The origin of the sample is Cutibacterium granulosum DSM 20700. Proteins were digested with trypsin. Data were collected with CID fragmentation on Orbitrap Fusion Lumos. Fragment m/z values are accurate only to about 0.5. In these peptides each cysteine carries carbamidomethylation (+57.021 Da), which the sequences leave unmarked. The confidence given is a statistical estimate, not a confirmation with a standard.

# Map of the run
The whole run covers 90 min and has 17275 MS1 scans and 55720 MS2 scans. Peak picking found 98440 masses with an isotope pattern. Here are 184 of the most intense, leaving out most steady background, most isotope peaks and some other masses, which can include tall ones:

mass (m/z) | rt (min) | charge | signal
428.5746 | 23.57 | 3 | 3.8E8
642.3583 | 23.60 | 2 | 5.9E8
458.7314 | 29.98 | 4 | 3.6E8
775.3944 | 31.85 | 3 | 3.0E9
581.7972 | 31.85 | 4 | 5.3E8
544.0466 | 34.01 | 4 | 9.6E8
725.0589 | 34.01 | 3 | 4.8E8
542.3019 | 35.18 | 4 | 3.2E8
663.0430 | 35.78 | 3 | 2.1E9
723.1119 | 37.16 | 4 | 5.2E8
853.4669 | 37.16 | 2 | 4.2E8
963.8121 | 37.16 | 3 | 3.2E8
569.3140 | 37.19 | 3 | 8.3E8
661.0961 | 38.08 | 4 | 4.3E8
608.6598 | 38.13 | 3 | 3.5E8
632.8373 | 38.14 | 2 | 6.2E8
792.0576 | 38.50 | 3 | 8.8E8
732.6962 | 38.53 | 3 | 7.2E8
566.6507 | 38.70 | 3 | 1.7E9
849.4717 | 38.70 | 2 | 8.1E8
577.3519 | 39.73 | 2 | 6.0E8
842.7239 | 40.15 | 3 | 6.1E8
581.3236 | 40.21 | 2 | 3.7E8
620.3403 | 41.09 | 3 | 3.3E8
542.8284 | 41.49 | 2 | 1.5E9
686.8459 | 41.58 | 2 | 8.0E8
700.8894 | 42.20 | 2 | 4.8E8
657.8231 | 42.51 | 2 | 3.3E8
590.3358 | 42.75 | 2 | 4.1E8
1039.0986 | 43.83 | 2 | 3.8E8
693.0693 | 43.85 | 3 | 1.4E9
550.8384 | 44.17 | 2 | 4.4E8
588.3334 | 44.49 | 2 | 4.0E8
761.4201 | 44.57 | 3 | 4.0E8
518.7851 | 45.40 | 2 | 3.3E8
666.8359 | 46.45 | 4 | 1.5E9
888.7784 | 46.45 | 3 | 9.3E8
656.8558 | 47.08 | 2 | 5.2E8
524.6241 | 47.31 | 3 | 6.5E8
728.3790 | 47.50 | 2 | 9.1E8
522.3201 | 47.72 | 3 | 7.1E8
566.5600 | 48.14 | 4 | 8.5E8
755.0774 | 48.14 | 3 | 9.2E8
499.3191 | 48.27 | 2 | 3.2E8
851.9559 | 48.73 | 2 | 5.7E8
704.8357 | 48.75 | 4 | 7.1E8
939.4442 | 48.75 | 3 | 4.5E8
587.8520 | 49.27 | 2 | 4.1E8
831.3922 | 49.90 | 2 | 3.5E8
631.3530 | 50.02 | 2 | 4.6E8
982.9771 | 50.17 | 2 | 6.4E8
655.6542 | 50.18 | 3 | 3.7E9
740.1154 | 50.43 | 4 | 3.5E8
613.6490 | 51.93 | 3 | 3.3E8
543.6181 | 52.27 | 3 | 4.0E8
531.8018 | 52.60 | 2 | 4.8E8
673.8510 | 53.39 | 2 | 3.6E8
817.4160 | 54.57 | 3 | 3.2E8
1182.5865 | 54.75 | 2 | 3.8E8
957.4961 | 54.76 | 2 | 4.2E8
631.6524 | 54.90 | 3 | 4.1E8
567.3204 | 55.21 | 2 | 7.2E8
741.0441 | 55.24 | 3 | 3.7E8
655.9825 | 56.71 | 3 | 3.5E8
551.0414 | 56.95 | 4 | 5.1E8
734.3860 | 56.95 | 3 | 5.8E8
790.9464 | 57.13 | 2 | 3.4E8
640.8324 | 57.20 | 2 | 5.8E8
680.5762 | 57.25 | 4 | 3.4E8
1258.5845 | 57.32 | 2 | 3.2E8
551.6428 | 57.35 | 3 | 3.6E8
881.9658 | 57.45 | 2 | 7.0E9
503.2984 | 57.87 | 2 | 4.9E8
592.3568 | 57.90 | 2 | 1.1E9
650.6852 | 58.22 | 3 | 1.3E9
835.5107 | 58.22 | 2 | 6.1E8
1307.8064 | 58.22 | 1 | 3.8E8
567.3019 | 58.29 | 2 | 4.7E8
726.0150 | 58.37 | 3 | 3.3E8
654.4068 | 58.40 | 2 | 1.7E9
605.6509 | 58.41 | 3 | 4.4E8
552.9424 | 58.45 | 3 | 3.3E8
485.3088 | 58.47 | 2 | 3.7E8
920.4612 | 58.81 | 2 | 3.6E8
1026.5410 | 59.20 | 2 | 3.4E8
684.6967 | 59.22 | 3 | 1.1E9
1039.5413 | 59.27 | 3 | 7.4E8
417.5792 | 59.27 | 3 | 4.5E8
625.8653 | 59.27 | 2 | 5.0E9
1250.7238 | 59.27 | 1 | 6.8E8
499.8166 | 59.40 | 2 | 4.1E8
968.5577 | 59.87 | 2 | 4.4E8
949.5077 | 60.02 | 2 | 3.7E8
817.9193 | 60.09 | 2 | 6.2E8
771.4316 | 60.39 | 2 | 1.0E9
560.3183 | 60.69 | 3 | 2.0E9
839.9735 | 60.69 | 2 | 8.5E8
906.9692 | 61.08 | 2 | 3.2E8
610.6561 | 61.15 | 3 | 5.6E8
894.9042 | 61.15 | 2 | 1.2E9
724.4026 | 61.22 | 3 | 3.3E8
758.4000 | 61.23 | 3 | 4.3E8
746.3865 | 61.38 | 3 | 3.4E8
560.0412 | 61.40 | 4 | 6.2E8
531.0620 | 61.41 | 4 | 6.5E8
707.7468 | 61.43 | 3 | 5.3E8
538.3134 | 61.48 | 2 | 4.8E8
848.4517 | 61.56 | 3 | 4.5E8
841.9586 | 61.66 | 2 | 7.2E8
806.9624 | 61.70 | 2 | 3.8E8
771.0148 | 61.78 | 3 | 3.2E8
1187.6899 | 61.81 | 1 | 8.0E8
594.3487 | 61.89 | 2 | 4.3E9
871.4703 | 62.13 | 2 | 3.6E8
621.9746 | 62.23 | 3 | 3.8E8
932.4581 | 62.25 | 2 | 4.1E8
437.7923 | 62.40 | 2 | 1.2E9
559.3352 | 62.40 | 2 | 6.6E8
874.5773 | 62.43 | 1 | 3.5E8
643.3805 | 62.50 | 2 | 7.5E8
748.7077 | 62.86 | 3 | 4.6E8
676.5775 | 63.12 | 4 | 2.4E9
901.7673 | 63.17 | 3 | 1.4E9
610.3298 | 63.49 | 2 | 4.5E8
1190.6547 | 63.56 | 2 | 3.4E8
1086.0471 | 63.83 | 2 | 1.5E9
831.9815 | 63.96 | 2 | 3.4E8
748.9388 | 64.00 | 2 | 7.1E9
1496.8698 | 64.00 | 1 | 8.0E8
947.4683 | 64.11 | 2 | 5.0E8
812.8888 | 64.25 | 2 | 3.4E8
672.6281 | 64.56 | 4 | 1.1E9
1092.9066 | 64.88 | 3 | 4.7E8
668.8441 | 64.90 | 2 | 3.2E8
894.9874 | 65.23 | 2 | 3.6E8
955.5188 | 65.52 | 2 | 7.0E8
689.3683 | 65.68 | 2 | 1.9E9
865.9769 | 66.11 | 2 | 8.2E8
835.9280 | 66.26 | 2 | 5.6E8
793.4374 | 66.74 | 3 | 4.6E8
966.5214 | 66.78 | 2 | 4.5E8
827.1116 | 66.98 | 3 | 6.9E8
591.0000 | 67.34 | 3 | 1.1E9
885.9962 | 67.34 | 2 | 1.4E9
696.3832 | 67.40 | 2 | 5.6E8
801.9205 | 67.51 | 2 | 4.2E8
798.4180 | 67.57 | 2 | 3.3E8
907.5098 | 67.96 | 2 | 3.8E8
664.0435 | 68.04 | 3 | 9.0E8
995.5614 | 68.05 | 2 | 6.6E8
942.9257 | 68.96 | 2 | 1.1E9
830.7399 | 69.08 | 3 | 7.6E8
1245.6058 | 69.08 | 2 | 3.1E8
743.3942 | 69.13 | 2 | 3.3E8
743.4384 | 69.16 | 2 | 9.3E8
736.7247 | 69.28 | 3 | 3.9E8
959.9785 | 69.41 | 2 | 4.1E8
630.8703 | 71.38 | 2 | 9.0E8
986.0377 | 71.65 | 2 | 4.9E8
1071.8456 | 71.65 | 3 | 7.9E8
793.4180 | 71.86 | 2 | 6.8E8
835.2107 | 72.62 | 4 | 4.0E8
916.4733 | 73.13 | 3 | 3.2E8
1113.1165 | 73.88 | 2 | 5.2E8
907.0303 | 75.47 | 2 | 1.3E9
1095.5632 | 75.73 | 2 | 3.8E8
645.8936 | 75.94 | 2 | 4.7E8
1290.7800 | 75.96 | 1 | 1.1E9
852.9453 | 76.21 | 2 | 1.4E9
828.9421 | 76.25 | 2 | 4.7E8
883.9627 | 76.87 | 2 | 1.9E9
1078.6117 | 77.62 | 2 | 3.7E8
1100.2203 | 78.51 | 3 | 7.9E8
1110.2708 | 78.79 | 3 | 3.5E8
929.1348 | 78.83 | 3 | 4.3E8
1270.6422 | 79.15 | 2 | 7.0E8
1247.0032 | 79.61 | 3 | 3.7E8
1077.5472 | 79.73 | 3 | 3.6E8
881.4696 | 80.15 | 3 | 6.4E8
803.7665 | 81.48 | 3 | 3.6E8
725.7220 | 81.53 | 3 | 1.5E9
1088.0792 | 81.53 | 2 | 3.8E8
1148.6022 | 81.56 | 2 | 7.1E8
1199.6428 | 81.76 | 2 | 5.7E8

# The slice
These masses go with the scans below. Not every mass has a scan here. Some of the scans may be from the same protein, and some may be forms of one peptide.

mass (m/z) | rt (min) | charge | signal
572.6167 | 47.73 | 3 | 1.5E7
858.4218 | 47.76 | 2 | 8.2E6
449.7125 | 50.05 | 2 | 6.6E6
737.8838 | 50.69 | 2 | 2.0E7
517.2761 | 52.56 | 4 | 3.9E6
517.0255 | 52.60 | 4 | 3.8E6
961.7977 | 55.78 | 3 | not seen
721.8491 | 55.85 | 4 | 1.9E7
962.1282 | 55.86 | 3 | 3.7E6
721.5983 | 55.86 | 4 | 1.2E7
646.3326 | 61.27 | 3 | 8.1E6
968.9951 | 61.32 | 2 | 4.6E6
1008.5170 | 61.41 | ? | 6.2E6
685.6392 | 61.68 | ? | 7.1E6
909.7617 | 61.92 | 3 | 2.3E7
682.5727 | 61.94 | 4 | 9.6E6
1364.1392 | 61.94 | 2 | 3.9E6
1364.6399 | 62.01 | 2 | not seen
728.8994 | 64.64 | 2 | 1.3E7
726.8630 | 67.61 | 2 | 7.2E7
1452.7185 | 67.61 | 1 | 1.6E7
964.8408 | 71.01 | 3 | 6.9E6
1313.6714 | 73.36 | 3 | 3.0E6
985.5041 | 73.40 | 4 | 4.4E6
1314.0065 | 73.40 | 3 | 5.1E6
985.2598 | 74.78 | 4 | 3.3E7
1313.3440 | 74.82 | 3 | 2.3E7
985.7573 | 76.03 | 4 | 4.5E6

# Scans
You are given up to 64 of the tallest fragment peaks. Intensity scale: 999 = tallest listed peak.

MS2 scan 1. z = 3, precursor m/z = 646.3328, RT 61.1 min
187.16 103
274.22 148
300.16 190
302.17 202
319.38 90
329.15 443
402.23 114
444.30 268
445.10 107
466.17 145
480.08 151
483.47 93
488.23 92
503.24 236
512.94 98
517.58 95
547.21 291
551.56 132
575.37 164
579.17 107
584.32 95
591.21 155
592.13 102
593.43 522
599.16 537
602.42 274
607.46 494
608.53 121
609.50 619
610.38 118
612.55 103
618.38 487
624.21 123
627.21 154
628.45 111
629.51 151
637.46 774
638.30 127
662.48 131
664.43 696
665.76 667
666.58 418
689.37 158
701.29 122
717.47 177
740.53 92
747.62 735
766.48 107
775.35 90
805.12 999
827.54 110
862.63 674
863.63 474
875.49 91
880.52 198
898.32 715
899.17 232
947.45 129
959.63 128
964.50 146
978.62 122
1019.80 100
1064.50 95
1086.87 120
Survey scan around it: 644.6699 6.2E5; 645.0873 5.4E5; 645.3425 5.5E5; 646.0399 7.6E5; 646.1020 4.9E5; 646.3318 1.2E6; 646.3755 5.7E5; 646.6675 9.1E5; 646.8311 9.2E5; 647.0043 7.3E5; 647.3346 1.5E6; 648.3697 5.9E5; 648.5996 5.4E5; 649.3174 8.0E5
Peptide call: AAWDYGPFGVELKENIK
Conf.: firm
Source protein: Glycine--tRNA ligase (glyQS, U1GP05)
Assignments:
329.15: b3
444.30: b4
445.10: b4 isotope
483.47: b9 2+
503.24: y4
599.16: y15 3+
607.46: b5
608.53: b5 isotope
637.46: y11 2+
664.43: b6
665.76: y12 2+
747.62: y13 2+
805.12: y14 2+
898.32: y15 2+
1064.50: b10

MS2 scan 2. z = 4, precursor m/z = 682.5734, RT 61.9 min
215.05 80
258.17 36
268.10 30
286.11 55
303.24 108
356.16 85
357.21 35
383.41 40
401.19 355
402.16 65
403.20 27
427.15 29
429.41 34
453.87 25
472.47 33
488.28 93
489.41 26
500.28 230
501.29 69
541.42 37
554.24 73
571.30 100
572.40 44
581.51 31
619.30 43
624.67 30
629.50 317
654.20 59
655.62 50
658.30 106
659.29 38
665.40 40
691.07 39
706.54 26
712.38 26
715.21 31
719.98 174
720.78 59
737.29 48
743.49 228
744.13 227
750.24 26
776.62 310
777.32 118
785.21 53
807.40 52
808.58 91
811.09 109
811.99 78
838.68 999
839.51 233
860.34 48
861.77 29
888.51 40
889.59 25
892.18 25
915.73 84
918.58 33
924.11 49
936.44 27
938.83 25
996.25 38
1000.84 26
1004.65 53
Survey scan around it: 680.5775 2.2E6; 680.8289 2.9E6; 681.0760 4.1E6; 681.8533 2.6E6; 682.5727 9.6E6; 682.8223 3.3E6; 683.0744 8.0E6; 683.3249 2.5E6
Peptide call: DVWVASGHVGVFNDPLTECLSCHK
Conf.: firm
Source protein: Glycine--tRNA ligase (glyQS, U1GP05)
Assignments:
215.05: b2
401.19: b3
402.16: b3 isotope
500.28: b4
501.29: b4 isotope
571.30: b5
572.40: b5 isotope
658.30: b6
659.29: b6 isotope
719.98: y19 3+
737.29: y12 2+
743.49: y20 3+
776.62: y21 3+
811.09: y13 2+
838.68: y22 3+ or b16-H2O 2+

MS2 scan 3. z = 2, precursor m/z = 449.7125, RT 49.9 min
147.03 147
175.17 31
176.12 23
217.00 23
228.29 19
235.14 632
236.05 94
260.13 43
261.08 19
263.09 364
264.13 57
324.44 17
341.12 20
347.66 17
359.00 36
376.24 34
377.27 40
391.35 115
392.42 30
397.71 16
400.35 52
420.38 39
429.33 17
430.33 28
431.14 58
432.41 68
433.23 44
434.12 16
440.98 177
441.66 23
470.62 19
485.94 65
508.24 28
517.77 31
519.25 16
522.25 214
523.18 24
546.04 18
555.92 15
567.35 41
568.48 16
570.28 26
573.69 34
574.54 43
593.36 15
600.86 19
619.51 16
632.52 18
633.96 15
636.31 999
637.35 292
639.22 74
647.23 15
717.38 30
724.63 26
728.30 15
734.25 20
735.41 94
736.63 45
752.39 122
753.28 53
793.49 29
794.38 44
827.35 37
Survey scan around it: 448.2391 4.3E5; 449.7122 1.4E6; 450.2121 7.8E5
Peptide call: DFNMMLK
Conf.: firm
Source protein: Glycine--tRNA ligase (glyQS, U1GP05)
Assignments:
147.03: y1
235.14: a2
260.13: y2
263.09: b2
359.00: b3-H2O
377.27: b3
391.35: y3
440.98: parent-H2O 2+
508.24: b4
522.25: y4
523.18: y4 isotope
636.31: y5
637.35: y5 isotope
639.22: b5
735.41: b6-NH3
752.39: b6
753.28: b6 isotope

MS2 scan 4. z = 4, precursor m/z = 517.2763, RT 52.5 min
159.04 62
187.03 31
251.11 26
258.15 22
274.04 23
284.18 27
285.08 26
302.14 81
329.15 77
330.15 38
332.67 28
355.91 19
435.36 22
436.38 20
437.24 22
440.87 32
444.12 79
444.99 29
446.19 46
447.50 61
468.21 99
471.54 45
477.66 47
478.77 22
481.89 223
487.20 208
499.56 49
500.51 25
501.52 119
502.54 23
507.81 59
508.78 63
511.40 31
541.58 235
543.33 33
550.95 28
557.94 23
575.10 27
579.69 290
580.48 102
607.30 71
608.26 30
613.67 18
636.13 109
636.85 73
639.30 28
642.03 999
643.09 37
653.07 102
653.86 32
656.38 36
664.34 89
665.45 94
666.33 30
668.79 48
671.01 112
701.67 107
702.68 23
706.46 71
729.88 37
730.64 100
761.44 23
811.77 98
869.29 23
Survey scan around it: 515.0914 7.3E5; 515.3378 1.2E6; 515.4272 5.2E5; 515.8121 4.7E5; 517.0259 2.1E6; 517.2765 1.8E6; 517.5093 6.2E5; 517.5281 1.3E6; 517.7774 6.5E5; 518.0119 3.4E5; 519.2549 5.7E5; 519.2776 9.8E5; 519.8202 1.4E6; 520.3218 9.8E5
Peptide call: AAWDYGPFGVELKENIKK at M+1
Conf.: firm
Source protein: Glycine--tRNA ligase (glyQS, U1GP05)
Assignments:
159.04: immonium W
329.15: b3
444.12: b4
444.99: b4 isotope
468.21: y12 3+
487.20: y13 3+
501.52: y8 2+
541.58: y14 3+
550.95: y9 2+
579.69: y10 2+ or y15 3+
607.30: b5
608.26: b5 isotope
642.03: y16 3+
653.07: y11 2+
664.34: b6
665.45: y17 3+
701.67: y12 2+
729.88: y13 2+
761.44: b7
811.77: y14 2+

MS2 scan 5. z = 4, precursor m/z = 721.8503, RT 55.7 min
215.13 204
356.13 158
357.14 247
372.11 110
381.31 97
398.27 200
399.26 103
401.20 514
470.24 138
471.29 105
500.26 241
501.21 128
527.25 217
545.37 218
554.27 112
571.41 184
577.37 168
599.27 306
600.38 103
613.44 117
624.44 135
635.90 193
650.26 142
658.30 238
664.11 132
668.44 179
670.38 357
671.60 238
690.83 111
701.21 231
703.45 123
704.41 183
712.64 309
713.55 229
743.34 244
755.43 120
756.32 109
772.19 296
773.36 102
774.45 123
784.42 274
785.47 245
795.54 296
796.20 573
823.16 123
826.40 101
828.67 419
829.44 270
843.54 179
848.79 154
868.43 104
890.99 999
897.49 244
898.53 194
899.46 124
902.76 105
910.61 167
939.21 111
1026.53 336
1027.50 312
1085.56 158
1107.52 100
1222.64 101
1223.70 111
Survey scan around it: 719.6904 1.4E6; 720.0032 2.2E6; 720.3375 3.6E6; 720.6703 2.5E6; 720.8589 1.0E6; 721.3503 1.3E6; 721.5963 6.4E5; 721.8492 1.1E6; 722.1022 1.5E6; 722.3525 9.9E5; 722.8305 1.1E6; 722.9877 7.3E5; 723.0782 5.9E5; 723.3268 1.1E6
Peptide call: DVWVASGHVGVFNDPLTECLSCHKR at M+1
Conf.: good
Next best: DVWVASGHVGVFN[Deamidated]DPLTECLSCHKR - speculative
The 1 Da shift has two readings: isotope or deamidation.
Source protein: Glycine--tRNA ligase (glyQS, U1GP05)
Assignments (top candidate):
215.13: b2
401.20: b3
500.26: b4
545.37: y8 2+ or b11-H2O 2+
571.41: b5
658.30: b6
670.38: y5-NH3
828.67: y22 3+
1107.52: b11
1222.64: b22 2+

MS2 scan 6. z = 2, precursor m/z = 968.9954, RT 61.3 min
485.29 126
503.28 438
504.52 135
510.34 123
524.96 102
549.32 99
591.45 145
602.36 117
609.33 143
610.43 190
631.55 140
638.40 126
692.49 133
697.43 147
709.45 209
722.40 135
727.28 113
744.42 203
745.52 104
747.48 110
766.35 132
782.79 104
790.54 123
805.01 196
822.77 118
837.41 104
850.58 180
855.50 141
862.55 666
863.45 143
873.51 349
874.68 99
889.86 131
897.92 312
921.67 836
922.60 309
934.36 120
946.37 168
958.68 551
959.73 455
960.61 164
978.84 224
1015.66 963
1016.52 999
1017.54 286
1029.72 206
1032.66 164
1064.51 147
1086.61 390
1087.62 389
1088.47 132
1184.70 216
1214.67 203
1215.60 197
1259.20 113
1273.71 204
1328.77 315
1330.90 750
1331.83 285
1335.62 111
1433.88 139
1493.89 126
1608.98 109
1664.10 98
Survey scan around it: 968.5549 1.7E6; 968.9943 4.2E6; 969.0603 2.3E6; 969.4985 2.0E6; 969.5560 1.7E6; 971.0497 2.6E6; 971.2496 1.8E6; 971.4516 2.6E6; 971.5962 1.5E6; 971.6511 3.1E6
Same neutral mass as scan 1, at another charge and at about the same time. The peaks in common include scan 1's b10, y4, y13 2+, y14 2+ and y15 2+.
Peptide call: AAWDYGPFGVELKENIK
Conf.: firm
Source protein: Glycine--tRNA ligase (glyQS, U1GP05)
Assignments:
485.29: y4-H2O
503.28: y4
744.42: y6
745.52: y6 isotope
747.48: y13 2+
805.01: y14 2+
855.50: y7-H2O
873.51: y7
874.68: y7 isotope
897.92: y15 2+
1029.72: y9
1064.51: b10
1273.71: y11
1330.90: y12
1331.83: y12 isotope
1493.89: y13

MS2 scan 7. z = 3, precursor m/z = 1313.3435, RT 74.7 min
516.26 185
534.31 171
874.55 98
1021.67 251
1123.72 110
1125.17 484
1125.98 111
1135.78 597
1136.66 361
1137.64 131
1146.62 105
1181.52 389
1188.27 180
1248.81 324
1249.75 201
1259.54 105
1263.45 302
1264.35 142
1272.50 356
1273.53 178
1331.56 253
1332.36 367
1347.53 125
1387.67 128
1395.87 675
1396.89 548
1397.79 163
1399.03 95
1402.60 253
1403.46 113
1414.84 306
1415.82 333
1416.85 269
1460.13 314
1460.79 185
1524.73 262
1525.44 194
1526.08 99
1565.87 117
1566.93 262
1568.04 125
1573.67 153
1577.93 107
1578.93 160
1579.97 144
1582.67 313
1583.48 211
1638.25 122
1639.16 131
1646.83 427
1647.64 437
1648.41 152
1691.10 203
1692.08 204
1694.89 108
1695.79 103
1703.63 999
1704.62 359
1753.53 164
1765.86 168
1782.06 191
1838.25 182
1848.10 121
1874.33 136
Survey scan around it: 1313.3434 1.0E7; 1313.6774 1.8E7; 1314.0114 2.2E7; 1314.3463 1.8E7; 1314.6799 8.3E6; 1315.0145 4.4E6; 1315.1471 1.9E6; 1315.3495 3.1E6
Peptide call: TYLGVIEDESGLHYLRPETAQGIFINFQNVVTSAR
Conf.: good
Source protein: Glycine--tRNA ligase (glyQS, U1GP05)
Assignments:
534.31: b5
874.55: y8
1021.67: y9
1135.78: y10
1136.66: y10 isotope
1146.62: b11-H2O
1181.52: y21 2+
1248.81: y11
1249.75: y11 isotope
1272.50: b23 2+
1331.56: y23 2+
1387.67: y24 2+
1395.87: y12
1396.89: y12 isotope
1402.60: b25 2+
1414.84: b13
1460.13: y26 2+
1565.87: y14
1577.93: b14
1703.63: b30 2+
1848.10: y17-H2O

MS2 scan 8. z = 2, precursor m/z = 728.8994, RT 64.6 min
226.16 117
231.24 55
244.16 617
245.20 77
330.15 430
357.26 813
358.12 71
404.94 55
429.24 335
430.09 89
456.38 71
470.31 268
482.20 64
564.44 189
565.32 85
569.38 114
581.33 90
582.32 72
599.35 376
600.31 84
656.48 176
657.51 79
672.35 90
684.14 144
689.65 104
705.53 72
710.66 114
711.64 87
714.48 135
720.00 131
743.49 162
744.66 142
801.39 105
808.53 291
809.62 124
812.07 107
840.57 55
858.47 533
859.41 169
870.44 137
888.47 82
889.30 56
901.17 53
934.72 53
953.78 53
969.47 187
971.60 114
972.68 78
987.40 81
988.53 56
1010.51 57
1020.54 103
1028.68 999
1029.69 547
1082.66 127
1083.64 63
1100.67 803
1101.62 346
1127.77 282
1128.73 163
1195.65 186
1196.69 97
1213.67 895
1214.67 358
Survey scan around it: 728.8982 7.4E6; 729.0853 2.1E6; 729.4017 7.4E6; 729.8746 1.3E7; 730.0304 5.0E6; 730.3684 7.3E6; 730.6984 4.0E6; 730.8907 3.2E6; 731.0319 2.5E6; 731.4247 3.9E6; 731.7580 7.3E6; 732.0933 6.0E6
Peptide call: DDVVGLDSSVILPK
Conf.: firm
Source protein: Glycine--tRNA ligase (glyQS, U1GP05)
Assignments:
226.16: y2-H2O
231.24: b2
244.16: y2
330.15: b3
357.26: y3
358.12: y3 isotope
429.24: b4
430.09: b4 isotope
470.31: y4
564.44: y11 2+
569.38: y5
581.33: b6-H2O
599.35: b6
600.31: b6 isotope
656.48: y6
657.51: y6 isotope
714.48: b7
720.00: parent-H2O 2+
743.49: y7
801.39: b8
840.57: y8-H2O
858.47: y8
859.41: y8 isotope
870.44: b9-H2O
888.47: b9
889.30: b9 isotope
969.47: b10-H2O
971.60: y9
972.68: y9 isotope
987.40: b10
988.53: b10 isotope
1010.51: y10-H2O
1028.68: y10
1029.69: y10 isotope
1082.66: b11-H2O
1083.64: b11-H2O isotope
1100.67: b11
1101.62: b11 isotope
1127.77: y11
1128.73: y11 isotope
1195.65: b12-H2O
1196.69: b12-H2O isotope
1213.67: b12
1214.67: b12 isotope

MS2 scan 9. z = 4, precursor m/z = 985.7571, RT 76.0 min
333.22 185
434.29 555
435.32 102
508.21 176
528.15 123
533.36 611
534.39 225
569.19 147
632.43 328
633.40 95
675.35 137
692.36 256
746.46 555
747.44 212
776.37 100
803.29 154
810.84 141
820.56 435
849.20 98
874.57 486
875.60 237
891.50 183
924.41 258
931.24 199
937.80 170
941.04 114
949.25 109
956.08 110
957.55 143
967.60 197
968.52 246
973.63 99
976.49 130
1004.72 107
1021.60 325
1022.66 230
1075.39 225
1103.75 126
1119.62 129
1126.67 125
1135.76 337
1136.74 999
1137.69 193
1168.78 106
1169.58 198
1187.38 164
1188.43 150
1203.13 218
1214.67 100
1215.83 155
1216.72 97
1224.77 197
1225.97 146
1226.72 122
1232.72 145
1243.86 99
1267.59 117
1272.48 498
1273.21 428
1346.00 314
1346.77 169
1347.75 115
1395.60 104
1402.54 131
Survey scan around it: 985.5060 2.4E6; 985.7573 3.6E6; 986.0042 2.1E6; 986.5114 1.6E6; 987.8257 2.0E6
Peptide call: TYLGVIEDESGLHYLRPETAQGIFIN[Deamidated]FQNVVTSAR at M+1
Conf.: tentative
Next best: TYLGVIEDESGLHYLRPETAQ[Deamidated]GIFINFQNVVTSAR at M+1 - speculative
Source protein: Glycine--tRNA ligase (glyQS, U1GP05), if the peptide is right
Assignments (top candidate):
333.22: y3
434.29: y4
533.36: y5
632.43: y6
633.40: y6 isotope
746.46: y7
747.44: y7 isotope
776.37: b7
874.57: y8
875.60: y8 isotope
891.50: b8
1021.60: y9
1022.66: y9 isotope
1119.62: y10-NH3
1136.74: y10
1137.69: y10 isotope
1187.38: b21 2+
1215.83: b22 2+
1232.72: y11-NH3
1272.48: b23 2+
1346.00: b24 2+
1402.54: b25 2+

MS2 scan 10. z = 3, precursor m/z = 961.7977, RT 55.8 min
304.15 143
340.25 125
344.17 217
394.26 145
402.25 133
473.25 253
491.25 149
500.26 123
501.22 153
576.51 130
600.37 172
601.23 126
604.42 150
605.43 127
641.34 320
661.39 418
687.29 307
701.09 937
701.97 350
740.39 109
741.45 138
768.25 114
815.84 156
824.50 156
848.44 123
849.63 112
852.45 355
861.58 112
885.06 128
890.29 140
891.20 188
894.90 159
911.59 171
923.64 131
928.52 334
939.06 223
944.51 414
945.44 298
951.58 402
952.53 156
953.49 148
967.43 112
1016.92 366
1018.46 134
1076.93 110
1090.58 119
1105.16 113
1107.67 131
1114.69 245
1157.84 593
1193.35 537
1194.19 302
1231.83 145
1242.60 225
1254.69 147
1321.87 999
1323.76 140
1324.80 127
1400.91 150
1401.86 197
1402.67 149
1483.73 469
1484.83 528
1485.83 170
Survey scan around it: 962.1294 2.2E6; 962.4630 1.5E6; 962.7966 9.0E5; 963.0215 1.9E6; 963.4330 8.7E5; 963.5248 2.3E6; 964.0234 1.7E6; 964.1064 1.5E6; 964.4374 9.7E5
Peptide call: DVWVASGHVGVFNDPLTECLSCHKR
Conf.: good
Source protein: Glycine--tRNA ligase (glyQS, U1GP05)
Assignments:
344.17: y5 2+
500.26: b4
600.37: y4
687.29: y5
701.09: y11 2+
852.45: b8
951.58: b9
952.53: b9 isotope
967.43: y16 2+
1016.92: y17 2+
1107.67: b11
1242.60: y22 2+
1254.69: b12
1483.73: b14
1484.83: b14 isotope

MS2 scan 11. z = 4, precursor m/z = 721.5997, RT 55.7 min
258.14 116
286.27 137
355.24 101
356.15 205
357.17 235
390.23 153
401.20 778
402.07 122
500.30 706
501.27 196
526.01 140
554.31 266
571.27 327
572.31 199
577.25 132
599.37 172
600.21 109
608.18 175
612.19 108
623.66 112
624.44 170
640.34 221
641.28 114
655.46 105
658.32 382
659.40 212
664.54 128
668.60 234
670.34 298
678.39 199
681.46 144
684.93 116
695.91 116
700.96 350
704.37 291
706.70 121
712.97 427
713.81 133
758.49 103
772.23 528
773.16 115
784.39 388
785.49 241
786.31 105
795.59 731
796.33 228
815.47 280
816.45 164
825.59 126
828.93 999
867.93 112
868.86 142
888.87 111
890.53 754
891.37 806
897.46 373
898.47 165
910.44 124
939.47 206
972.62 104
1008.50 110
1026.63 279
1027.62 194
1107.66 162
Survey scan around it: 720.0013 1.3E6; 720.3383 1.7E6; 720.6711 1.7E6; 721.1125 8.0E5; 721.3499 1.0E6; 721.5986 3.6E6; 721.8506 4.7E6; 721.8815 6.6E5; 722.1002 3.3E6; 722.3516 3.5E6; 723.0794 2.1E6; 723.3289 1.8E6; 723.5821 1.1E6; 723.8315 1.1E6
The same neutral mass as scan 10, in a different charge state and at about the same time. Recurring here: scan 10's b4, b11 and y11 2+.
Peptide call: DVWVASGHVGVFNDPLTECLSCHKR
Conf.: firm
Source protein: Glycine--tRNA ligase (glyQS, U1GP05)
Assignments:
286.27: y2-NH3 or b5 2+
401.20: b3
402.07: b3 isotope
500.30: b4
501.27: b4 isotope
571.27: b5
640.34: b6-H2O
641.28: b6-H2O isotope
658.32: b6
659.40: b6 isotope
670.34: y5-NH3
684.93: b13 2+
700.96: y11 2+
758.49: y12 2+
795.59: y21 3+
815.47: y13 2+
888.87: y14 2+ or b17-H2O 2+
890.53: y23 3+
1008.50: b10
1107.66: b11

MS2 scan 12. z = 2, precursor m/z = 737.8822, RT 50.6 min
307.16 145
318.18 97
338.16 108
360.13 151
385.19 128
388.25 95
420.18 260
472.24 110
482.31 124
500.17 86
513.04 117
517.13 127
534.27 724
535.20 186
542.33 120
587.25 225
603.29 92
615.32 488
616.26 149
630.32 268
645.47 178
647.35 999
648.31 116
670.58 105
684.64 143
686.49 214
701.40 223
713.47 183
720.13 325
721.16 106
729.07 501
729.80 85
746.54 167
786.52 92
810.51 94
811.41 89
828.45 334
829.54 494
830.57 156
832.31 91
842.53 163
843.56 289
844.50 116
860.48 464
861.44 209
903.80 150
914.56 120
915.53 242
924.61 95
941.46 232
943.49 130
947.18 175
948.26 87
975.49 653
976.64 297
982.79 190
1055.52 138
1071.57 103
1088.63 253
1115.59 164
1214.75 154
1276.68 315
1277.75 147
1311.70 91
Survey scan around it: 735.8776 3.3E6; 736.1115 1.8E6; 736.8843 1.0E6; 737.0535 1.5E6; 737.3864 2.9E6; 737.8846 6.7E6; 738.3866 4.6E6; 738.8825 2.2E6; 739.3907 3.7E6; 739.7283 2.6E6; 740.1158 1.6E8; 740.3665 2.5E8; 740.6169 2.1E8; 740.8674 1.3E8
Peptide call: PTSTLDNVINLCK
Conf.: firm
Source protein: Glycine--tRNA ligase (glyQS, U1GP05)
Assignments:
307.16: y2
420.18: y3
472.24: a5
482.31: b5-H2O
500.17: b5
534.27: y4
535.20: y4 isotope
615.32: b6
616.26: b6 isotope
647.35: y5
648.31: y5 isotope
701.40: a7
729.07: parent-H2O 2+
746.54: y6
828.45: b8
860.48: y7
861.44: y7 isotope
941.46: b9
975.49: y8
976.64: y8 isotope
1055.52: b10
1071.57: y9-NH3
1088.63: y9
1276.68: y11
1277.75: y11 isotope
1311.70: b12-NH3

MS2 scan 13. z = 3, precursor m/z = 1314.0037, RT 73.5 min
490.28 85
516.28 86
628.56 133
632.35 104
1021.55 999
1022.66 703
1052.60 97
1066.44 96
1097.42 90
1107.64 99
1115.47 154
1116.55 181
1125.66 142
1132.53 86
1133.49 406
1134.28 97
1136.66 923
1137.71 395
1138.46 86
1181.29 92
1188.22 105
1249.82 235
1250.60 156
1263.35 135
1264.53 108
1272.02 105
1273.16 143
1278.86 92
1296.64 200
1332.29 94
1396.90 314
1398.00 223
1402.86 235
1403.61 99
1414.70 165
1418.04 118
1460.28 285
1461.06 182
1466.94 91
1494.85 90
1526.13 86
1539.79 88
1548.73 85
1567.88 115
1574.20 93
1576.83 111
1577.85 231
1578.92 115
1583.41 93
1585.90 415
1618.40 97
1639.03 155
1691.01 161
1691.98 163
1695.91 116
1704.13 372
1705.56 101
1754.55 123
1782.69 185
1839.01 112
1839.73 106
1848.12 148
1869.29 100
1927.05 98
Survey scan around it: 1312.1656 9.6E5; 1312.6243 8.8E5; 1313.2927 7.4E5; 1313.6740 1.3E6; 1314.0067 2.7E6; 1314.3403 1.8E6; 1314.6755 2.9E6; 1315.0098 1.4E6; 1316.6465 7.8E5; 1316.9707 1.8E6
Peptide call: TYLGVIEDESGLHYLRPETAQ[Deamidated]GIFIN[Deamidated]FQNVVTSAR
Conf.: speculative
Next best: TYLGVIEDESGLHYLRPETAQGIFIN[Deamidated]FQN[Deamidated]VVTSAR - speculative; TYLGVIEDESGLHYLR[Deamidated]PETAQGIFIN[Deamidated]FQNVVTSAR - speculative; TYLGVIEDESGLHYLRPETAQGIFIN[Deamidated]FQ[Deamidated]NVVTSAR - speculative
The doubt is over which residue is modified.
Source protein: Glycine--tRNA ligase (glyQS, U1GP05), if the peptide is right
Assignments (top candidate):
516.28: b5-H2O or y5-NH3
632.35: y6
1021.55: y9
1022.66: y9 isotope
1107.64: b10
1125.66: y20 2+
1136.66: y10
1137.71: y10 isotope
1249.82: y11
1332.29: y23 2+
1396.90: y12
1398.00: y12 isotope
1402.86: b25 2+
1414.70: b13
1460.28: b26 2+
1577.85: b14
1578.92: b14 isotope
1691.01: b15
1691.98: b15 isotope
1695.91: y15
1704.13: y30 2+
1848.12: b33 2+

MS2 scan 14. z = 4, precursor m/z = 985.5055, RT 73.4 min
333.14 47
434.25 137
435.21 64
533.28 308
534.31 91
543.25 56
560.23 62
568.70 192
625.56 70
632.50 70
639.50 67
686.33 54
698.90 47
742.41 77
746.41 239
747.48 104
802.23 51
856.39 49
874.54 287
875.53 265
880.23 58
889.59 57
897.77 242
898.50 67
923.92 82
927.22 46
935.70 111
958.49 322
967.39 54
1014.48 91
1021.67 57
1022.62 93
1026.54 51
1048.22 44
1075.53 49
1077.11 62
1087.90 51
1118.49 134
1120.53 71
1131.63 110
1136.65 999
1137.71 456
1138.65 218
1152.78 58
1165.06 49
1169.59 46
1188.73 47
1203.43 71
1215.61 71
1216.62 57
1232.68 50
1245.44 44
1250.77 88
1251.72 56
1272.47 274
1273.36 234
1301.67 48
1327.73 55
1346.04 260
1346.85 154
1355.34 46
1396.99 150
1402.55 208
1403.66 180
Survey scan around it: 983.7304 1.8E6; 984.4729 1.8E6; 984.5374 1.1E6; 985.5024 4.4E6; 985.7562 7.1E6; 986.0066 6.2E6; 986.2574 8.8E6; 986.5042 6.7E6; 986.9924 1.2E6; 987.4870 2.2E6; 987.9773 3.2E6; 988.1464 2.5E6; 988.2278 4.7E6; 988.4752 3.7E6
Relative to scan 7, the neutral mass is about 0.98 Da heavier. Recurring here: that scan's b23 2+, b25 2+, y8 and y9.
Peptide call: TYLGVIEDESGLHYLRPETAQGIFIN[Deamidated]FQNVVTSAR
Conf.: tentative
Next best: TYLGVIEDESGLHYLRPETAQGIFINFQ[Deamidated]NVVTSAR - speculative; TYLGVIEDESGLHYLRPETAQGIFINFQN[Deamidated]VVTSAR - speculative
The doubt is over which residue is modified.
Source protein: Glycine--tRNA ligase (glyQS, U1GP05)
Assignments (top candidate):
333.14: y3
434.25: y4
533.28: y5
632.50: y6
746.41: y7
747.48: y7 isotope
856.39: y8-H2O
874.54: y8
897.77: b24 3+
923.92: b16 2+
1021.67: y9
1022.62: b27 3+
1118.49: y10-H2O
1136.65: y10
1137.71: y10 isotope
1215.61: b22 2+
1232.68: y11-NH3
1272.47: b23 2+
1346.04: b24 2+
1402.55: b25 2+

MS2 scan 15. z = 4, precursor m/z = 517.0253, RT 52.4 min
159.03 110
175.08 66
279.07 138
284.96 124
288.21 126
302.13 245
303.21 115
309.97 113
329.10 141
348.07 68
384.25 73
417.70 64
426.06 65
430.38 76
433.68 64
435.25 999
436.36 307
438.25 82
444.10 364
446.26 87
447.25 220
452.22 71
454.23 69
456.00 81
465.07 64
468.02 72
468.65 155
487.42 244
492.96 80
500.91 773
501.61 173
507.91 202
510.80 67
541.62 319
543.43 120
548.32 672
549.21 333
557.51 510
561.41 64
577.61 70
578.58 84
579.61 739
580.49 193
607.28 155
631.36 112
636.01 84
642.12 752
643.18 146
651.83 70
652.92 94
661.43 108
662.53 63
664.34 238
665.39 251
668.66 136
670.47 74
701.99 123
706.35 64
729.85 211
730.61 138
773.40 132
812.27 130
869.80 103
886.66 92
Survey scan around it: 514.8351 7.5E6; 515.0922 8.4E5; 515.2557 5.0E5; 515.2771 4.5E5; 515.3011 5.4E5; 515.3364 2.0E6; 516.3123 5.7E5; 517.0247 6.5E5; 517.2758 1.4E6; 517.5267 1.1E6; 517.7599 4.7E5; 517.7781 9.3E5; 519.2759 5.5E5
Against scan 1, this peptide measures about 128.10 Da heavier. The peaks in common include that scan's b3, b4, b5 and b6. Moved by the same mass, divided by the ion's charge: that scan's y4 to 631.36 (y5 here), y12 2+ to 729.85 (y13 2+ here), y15 3+ to 642.12 (y16 3+ here).
Peptide call: AAWDYGPFGVELKENIKK
Conf.: firm
Source protein: Glycine--tRNA ligase (glyQS, U1GP05)
Assignments:
159.03: immonium W
329.10: b3
444.10: b4
468.02: y12 3+
541.62: y14 3+
579.61: y10 2+
607.28: b5
631.36: y5
642.12: y16 3+
652.92: y11 2+
664.34: b6
729.85: y13 2+
773.40: b14-H2O 2+

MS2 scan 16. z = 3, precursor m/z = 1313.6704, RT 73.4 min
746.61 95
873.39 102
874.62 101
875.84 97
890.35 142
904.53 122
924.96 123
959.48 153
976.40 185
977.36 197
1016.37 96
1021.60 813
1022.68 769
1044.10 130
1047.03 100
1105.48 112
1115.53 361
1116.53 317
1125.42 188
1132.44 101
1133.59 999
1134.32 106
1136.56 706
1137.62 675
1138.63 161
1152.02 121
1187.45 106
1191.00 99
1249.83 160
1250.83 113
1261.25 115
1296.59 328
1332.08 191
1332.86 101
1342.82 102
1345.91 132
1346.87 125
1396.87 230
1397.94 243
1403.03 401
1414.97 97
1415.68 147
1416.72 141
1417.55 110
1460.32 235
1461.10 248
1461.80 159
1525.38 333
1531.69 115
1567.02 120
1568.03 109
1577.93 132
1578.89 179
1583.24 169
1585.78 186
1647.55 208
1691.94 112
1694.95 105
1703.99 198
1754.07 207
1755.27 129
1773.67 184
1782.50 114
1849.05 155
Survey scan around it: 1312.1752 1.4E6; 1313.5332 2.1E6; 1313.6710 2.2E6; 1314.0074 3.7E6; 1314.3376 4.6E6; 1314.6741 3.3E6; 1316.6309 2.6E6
Peptide call: TYLGVIEDESGLHYLRPETAQGIFIN[Deamidated]FQNVVTSAR
Conf.: fair
Next best: TYLGVIEDESGLHYLRPETAQGIFINFQ[Deamidated]NVVTSAR - speculative; TYLGVIEDESGLHYLRPETAQGIFINFQN[Deamidated]VVTSAR - speculative
The doubt is over which residue is modified.
Source protein: Glycine--tRNA ligase (glyQS, U1GP05)
Assignments (top candidate):
746.61: y7
873.39: b8-H2O
1021.60: y9
1047.03: y19 2+
1125.42: y20 2+
1136.56: y10
1187.45: b21 2+
1249.83: y11
1250.83: y11 isotope
1332.08: y23 2+
1345.91: b24 2+
1396.87: y12
1397.94: y12 isotope
1567.02: y14
1568.03: y14 isotope
1577.93: b14
1694.95: y15

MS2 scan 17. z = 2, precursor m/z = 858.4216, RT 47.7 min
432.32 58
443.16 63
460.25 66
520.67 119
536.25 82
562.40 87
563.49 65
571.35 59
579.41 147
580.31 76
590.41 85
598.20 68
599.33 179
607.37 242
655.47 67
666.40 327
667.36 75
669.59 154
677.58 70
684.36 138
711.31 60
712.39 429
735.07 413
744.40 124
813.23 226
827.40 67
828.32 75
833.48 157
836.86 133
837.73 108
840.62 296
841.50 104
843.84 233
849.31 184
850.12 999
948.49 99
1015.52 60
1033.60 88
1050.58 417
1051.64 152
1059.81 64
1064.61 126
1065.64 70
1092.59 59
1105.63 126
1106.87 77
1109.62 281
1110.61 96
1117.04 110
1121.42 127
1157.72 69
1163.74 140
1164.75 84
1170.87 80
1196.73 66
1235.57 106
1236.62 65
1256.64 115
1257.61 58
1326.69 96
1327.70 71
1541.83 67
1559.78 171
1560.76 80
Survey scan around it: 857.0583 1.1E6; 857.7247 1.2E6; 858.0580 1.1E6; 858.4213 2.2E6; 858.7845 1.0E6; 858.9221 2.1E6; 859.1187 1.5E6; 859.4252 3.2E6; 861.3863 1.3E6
Peptide call: RGFVFPCGEIYGGTR
Conf.: firm
Source protein: Glycine--tRNA ligase (glyQS, U1GP05)
Assignments:
432.32: a4
443.16: b4-NH3
460.25: b4
536.25: y5-NH3
579.41: a5
590.41: b5-NH3
607.37: b5
666.40: y6
667.36: y6 isotope
849.31: parent-H2O 2+
1033.60: b9-NH3
1050.58: b9
1051.64: b9 isotope
1092.59: y10-NH3
1109.62: y10
1110.61: y10 isotope
1163.74: b10
1164.75: b10 isotope
1256.64: y11
1257.61: y11 isotope
1326.69: b11
1327.70: b11 isotope
1559.78: y14
1560.76: y14 isotope

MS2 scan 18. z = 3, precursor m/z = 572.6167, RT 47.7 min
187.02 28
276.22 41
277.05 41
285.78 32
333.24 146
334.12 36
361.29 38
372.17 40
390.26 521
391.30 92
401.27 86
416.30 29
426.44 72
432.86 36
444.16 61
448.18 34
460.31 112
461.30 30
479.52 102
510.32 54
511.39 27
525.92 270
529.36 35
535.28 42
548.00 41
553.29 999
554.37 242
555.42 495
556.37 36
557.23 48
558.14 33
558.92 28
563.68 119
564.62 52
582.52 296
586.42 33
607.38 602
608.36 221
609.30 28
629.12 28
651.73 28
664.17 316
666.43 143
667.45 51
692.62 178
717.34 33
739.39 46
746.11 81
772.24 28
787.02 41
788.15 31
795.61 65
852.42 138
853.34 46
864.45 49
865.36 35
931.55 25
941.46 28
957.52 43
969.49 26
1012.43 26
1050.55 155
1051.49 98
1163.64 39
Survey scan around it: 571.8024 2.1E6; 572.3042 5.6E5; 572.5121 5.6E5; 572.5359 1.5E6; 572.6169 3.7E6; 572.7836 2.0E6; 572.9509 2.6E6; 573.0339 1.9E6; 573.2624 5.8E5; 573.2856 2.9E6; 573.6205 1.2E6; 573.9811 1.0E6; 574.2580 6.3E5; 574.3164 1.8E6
The same neutral mass as scan 17, at another charge and at about the same time. Shared peaks include scan 17's b4, b5, b9, b10 and y6.
Peptide call: RGFVFPCGEIYGGTR
Conf.: firm
Source protein: Glycine--tRNA ligase (glyQS, U1GP05)
Assignments:
276.22: y2
333.24: y3
361.29: b3
390.26: y4
391.30: y4 isotope
432.86: b7 2+
460.31: b4
525.92: b9 2+
535.28: y5-H2O
553.29: y5
554.37: y5 isotope
555.42: y10 2+
582.52: b10 2+
607.38: b5
608.36: b5 isotope
664.17: b11 2+
666.43: y6
667.45: y6 isotope
692.62: b12 2+
852.42: y8
853.34: y8 isotope
864.45: b7
1012.43: y9
1050.55: b9
1051.49: b9 isotope
1163.64: b10

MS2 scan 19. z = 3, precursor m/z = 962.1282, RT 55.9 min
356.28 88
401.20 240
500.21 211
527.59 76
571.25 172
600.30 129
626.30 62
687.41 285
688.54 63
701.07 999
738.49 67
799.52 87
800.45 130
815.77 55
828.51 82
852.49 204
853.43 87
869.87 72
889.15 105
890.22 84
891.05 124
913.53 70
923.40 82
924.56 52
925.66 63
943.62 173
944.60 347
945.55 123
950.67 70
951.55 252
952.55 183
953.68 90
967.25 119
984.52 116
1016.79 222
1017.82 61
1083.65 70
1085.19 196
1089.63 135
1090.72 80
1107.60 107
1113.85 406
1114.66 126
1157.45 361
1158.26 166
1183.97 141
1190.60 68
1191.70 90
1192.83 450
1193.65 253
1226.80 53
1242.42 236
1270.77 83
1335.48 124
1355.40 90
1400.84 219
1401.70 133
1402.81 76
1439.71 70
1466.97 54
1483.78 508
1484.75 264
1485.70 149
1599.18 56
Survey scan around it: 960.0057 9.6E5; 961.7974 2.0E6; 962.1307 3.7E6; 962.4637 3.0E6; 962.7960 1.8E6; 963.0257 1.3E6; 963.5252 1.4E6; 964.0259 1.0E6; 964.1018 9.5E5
Against scan 10, the neutral mass is about 0.99 Da heavier. The peaks in common include that scan's b8, b9, b11, y4, y5 and y11 2+.
Peptide call: DVWVASGHVGVFN[Deamidated]DPLTECLSCHKR
Conf.: tentative
Next best: DVWVASGHVGVFNDPLTECLSCHKR at M+1 - speculative
The 1 Da shift has two readings: isotope or deamidation.
Source protein: Glycine--tRNA ligase (glyQS, U1GP05)
Assignments (top candidate):
401.20: b3
500.21: b4 or y12-H2O 3+
571.25: b5
600.30: y4
687.41: y5
688.54: y5 isotope
701.07: y11 2+
800.45: y6
852.49: b8
853.43: b8 isotope
891.05: y23 3+
951.55: b9
952.55: b9 isotope
1089.63: y8 or b11-H2O
1107.60: b11
1113.85: y19 2+
1157.45: y20 2+
1190.60: y9
1192.83: y21 2+
1400.84: y11
1401.70: y11 isotope

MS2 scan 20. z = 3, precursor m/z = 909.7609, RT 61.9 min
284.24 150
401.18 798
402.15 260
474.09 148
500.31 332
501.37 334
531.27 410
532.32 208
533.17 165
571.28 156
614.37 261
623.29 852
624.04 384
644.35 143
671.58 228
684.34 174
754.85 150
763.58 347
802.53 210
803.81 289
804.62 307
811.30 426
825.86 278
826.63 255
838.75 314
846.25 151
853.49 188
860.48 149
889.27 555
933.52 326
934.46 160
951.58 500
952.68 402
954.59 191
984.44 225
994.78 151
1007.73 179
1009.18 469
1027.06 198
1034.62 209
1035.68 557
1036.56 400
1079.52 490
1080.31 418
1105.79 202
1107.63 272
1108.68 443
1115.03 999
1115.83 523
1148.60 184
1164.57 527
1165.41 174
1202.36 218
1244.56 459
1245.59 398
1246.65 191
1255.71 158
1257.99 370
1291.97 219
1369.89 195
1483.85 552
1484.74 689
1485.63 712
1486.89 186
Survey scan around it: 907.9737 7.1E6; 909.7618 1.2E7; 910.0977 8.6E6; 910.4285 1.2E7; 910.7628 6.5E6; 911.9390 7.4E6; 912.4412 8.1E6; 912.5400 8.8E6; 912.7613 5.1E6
Same neutral mass as scan 2, at another charge and at about the same time. Shared peaks include that scan's b3, b4, b5 and y13 2+.
Peptide call: DVWVASGHVGVFNDPLTECLSCHK
Conf.: firm
Source protein: Glycine--tRNA ligase (glyQS, U1GP05)
Assignments:
284.24: y2
401.18: b3
402.15: b3 isotope
500.31: b4
531.27: y4
571.28: b5
644.35: y5
811.30: y13 2+
860.48: y14 2+
889.27: y15 2+
933.52: y7 or b9-H2O
951.58: b9
1035.68: y18 2+
1107.63: b11
1244.56: y10
1245.59: y10 isotope
1483.85: b14

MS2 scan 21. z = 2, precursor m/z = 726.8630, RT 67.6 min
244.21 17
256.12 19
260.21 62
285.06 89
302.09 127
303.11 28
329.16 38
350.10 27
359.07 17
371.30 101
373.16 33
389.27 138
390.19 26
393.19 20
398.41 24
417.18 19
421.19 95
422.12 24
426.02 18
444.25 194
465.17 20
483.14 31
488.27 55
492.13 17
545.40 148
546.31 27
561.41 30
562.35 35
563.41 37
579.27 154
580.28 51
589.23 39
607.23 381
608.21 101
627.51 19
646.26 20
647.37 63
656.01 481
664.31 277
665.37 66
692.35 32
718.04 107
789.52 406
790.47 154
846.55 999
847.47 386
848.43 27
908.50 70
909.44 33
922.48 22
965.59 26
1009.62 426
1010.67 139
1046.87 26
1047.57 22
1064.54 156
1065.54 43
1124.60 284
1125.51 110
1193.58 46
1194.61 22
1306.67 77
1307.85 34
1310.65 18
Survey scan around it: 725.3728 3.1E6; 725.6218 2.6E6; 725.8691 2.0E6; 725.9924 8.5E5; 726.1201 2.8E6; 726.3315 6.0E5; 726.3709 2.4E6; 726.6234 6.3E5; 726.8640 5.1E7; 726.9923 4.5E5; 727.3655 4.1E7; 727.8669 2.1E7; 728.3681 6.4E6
Against scan 6, this peptide measures about 484.26 Da lighter. Recurring here: that scan's b10. Shifted by that mass: that scan's y6 to 260.21 (y2 here), y7 to 389.27 (y3 here), y9 to 545.40 (y5 here), y11 to 789.52 (y7 here), y12 to 846.55 (y8 here).
Peptide call: AAWDYGPFGVELK
Conf.: firm
Source protein: Glycine--tRNA ligase (glyQS, U1GP05)
Assignments:
260.21: y2
329.16: b3
371.30: y3-H2O
389.27: y3
390.19: y3 isotope
444.25: b4
488.27: y4
545.40: y5
546.31: y5 isotope
579.27: a5
589.23: b5-H2O
607.23: b5
608.21: b5 isotope
656.01: y11 2+
664.31: b6
665.37: b6 isotope
692.35: y6
718.04: parent-H2O 2+
789.52: y7
790.47: y7 isotope
846.55: y8
847.47: y8 isotope
908.50: b8
909.44: b8 isotope
965.59: b9
1009.62: y9
1010.67: y9 isotope
1064.54: b10
1065.54: b10 isotope
1124.60: y10
1125.51: y10 isotope
1193.58: b11
1194.61: b11 isotope
1306.67: b12
1307.85: b12 isotope

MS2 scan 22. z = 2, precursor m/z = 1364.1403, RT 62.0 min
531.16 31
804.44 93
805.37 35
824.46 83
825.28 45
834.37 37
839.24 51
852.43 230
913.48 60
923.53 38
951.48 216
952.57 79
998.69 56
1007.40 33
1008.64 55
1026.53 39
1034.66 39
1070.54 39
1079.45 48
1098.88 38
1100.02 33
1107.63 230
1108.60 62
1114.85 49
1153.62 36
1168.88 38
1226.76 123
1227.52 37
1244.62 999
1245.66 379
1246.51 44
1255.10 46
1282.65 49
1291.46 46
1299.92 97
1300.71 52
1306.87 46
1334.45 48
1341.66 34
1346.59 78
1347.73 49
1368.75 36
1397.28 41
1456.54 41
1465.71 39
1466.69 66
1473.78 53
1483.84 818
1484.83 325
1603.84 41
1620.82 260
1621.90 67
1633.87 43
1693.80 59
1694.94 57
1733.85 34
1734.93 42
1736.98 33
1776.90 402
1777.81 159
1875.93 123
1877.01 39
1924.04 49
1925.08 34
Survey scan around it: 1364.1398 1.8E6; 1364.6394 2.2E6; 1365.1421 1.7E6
Same neutral mass as scan 20, in a different charge state and at about the same time. Recurring here: scan 20's b9, b11, b14, y4 and y10.
Peptide call: DVWVASGHVGVFNDPLTECLSCHK
Conf.: firm
Source protein: Glycine--tRNA ligase (glyQS, U1GP05)
Assignments:
531.16: y4
804.44: y6
805.37: y6 isotope
824.46: a8
834.37: b8-H2O
852.43: b8
923.53: a9
951.48: b9
952.57: b9 isotope
1008.64: b10
1107.63: b11
1108.60: b11 isotope
1226.76: a12 or y10-H2O
1244.62: y10
1245.66: y10 isotope
1306.87: y23 2+
1341.66: y11-H2O
1368.75: b13
1465.71: b14-H2O
1466.69: b14-NH3
1473.78: y12
1483.84: b14
1484.83: b14 isotope
1603.84: y13-NH3
1620.82: y13
1621.90: y13 isotope
1693.80: b16
1694.94: b16 isotope
1776.90: y15
1777.81: y15 isotope
1875.93: y16
1877.01: y16 isotope
1924.04: b18
1925.08: b18 isotope

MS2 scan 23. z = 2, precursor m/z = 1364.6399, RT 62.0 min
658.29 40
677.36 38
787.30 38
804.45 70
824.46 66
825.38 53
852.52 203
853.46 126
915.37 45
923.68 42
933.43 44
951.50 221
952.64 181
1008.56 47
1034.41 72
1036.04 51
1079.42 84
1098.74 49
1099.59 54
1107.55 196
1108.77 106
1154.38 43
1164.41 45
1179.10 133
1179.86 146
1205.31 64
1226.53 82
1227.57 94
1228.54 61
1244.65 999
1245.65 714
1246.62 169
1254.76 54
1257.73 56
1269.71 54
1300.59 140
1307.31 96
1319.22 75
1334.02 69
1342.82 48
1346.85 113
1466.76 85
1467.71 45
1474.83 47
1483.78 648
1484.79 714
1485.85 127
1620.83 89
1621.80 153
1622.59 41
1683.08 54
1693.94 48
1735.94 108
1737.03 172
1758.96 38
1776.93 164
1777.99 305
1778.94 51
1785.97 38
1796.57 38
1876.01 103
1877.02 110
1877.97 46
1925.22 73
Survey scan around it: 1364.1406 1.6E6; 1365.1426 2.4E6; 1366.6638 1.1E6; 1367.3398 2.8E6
Relative to scan 22, this peptide measures about 1.00 Da heavier. The peaks in common include that scan's b8, b9, b10, b11, y6, y10 and y23 2+.
Peptide call: DVWVASGHVGVFN[Deamidated]DPLTECLSCHK
Conf.: fair
Next best: DVWVASGHVGVFNDPLTECLSCHK at M+1 - speculative
The 1 Da shift has two readings: isotope or deamidation.
Source protein: Glycine--tRNA ligase (glyQS, U1GP05)
Assignments (top candidate):
658.29: b6
804.45: y6
824.46: a8
852.52: b8
853.46: b8 isotope
923.68: a9
933.43: y7
951.50: b9
1008.56: b10
1034.41: y8
1036.04: y18 2+
1099.59: b20 2+
1107.55: b11
1227.57: y10-NH3
1228.54: y10-NH3 isotope
1244.65: y10
1245.65: y10 isotope
1254.76: b12
1257.73: y22 2+
1307.31: y23 2+
1466.76: b14-H2O
1474.83: y12
1484.79: b14
1485.85: b14 isotope
1621.80: y13
1777.99: y15 or b17-H2O

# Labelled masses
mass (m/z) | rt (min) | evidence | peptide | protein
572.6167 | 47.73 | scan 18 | RGFVFPCGEIYGGTR | glyQS
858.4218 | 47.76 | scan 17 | RGFVFPCGEIYGGTR | glyQS
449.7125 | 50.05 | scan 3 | DFNMMLK | glyQS
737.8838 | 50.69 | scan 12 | PTSTLDNVINLCK | glyQS
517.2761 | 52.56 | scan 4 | AAWDYGPFGVELKENIKK at M+1 | glyQS
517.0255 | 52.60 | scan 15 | AAWDYGPFGVELKENIKK | glyQS
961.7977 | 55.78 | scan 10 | DVWVASGHVGVFNDPLTECLSCHKR | glyQS
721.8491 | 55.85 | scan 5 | DVWVASGHVGVFNDPLTECLSCHKR at M+1 | glyQS
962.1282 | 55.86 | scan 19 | DVWVASGHVGVFN[Deamidated]DPLTECLSCHKR (uncertain) | glyQS
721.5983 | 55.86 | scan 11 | DVWVASGHVGVFNDPLTECLSCHKR | glyQS
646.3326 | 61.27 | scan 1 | AAWDYGPFGVELKENIK | glyQS
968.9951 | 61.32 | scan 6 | AAWDYGPFGVELKENIK | glyQS
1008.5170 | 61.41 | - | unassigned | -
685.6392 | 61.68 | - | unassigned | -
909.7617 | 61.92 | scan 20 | DVWVASGHVGVFNDPLTECLSCHK | glyQS
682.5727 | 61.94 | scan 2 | DVWVASGHVGVFNDPLTECLSCHK | glyQS
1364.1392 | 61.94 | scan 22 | DVWVASGHVGVFNDPLTECLSCHK | glyQS
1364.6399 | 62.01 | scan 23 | DVWVASGHVGVFN[Deamidated]DPLTECLSCHK (uncertain) | glyQS
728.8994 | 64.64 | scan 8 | DDVVGLDSSVILPK | glyQS
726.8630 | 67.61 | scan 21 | AAWDYGPFGVELK | glyQS
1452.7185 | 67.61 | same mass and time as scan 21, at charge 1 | AAWDYGPFGVELK | glyQS
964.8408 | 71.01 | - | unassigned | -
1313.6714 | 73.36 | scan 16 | TYLGVIEDESGLHYLRPETAQGIFIN[Deamidated]FQNVVTSAR (site uncertain) | glyQS
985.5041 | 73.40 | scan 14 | TYLGVIEDESGLHYLRPETAQGIFIN[Deamidated]FQNVVTSAR (site uncertain) | glyQS
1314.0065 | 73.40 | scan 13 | TYLGVIEDESGLHYLRPETAQ[Deamidated]GIFIN[Deamidated]FQNVVTSAR (only a guess) | glyQS, if the peptide is right
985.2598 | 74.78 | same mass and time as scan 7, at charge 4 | TYLGVIEDESGLHYLRPETAQGIFINFQNVVTSAR | glyQS
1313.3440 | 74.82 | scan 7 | TYLGVIEDESGLHYLRPETAQGIFINFQNVVTSAR | glyQS
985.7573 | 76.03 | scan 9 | TYLGVIEDESGLHYLRPETAQGIFIN[Deamidated]FQNVVTSAR at M+1 (only a guess) | glyQS, if the peptide is right

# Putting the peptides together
- Scans 1, 2, 3, 4, 5, 6, 7, 8, 10, 11, 12, 14, 15, 16, 17, 18, 19, 20, 21, 22 and 23: 10 peptides of Glycine--tRNA ligase (glyQS, U1GP05). These scans cover residues 3-15, 17-49, 60-98 and 141-182 of its 463 residues. Scans 9 and 13 may belong here too.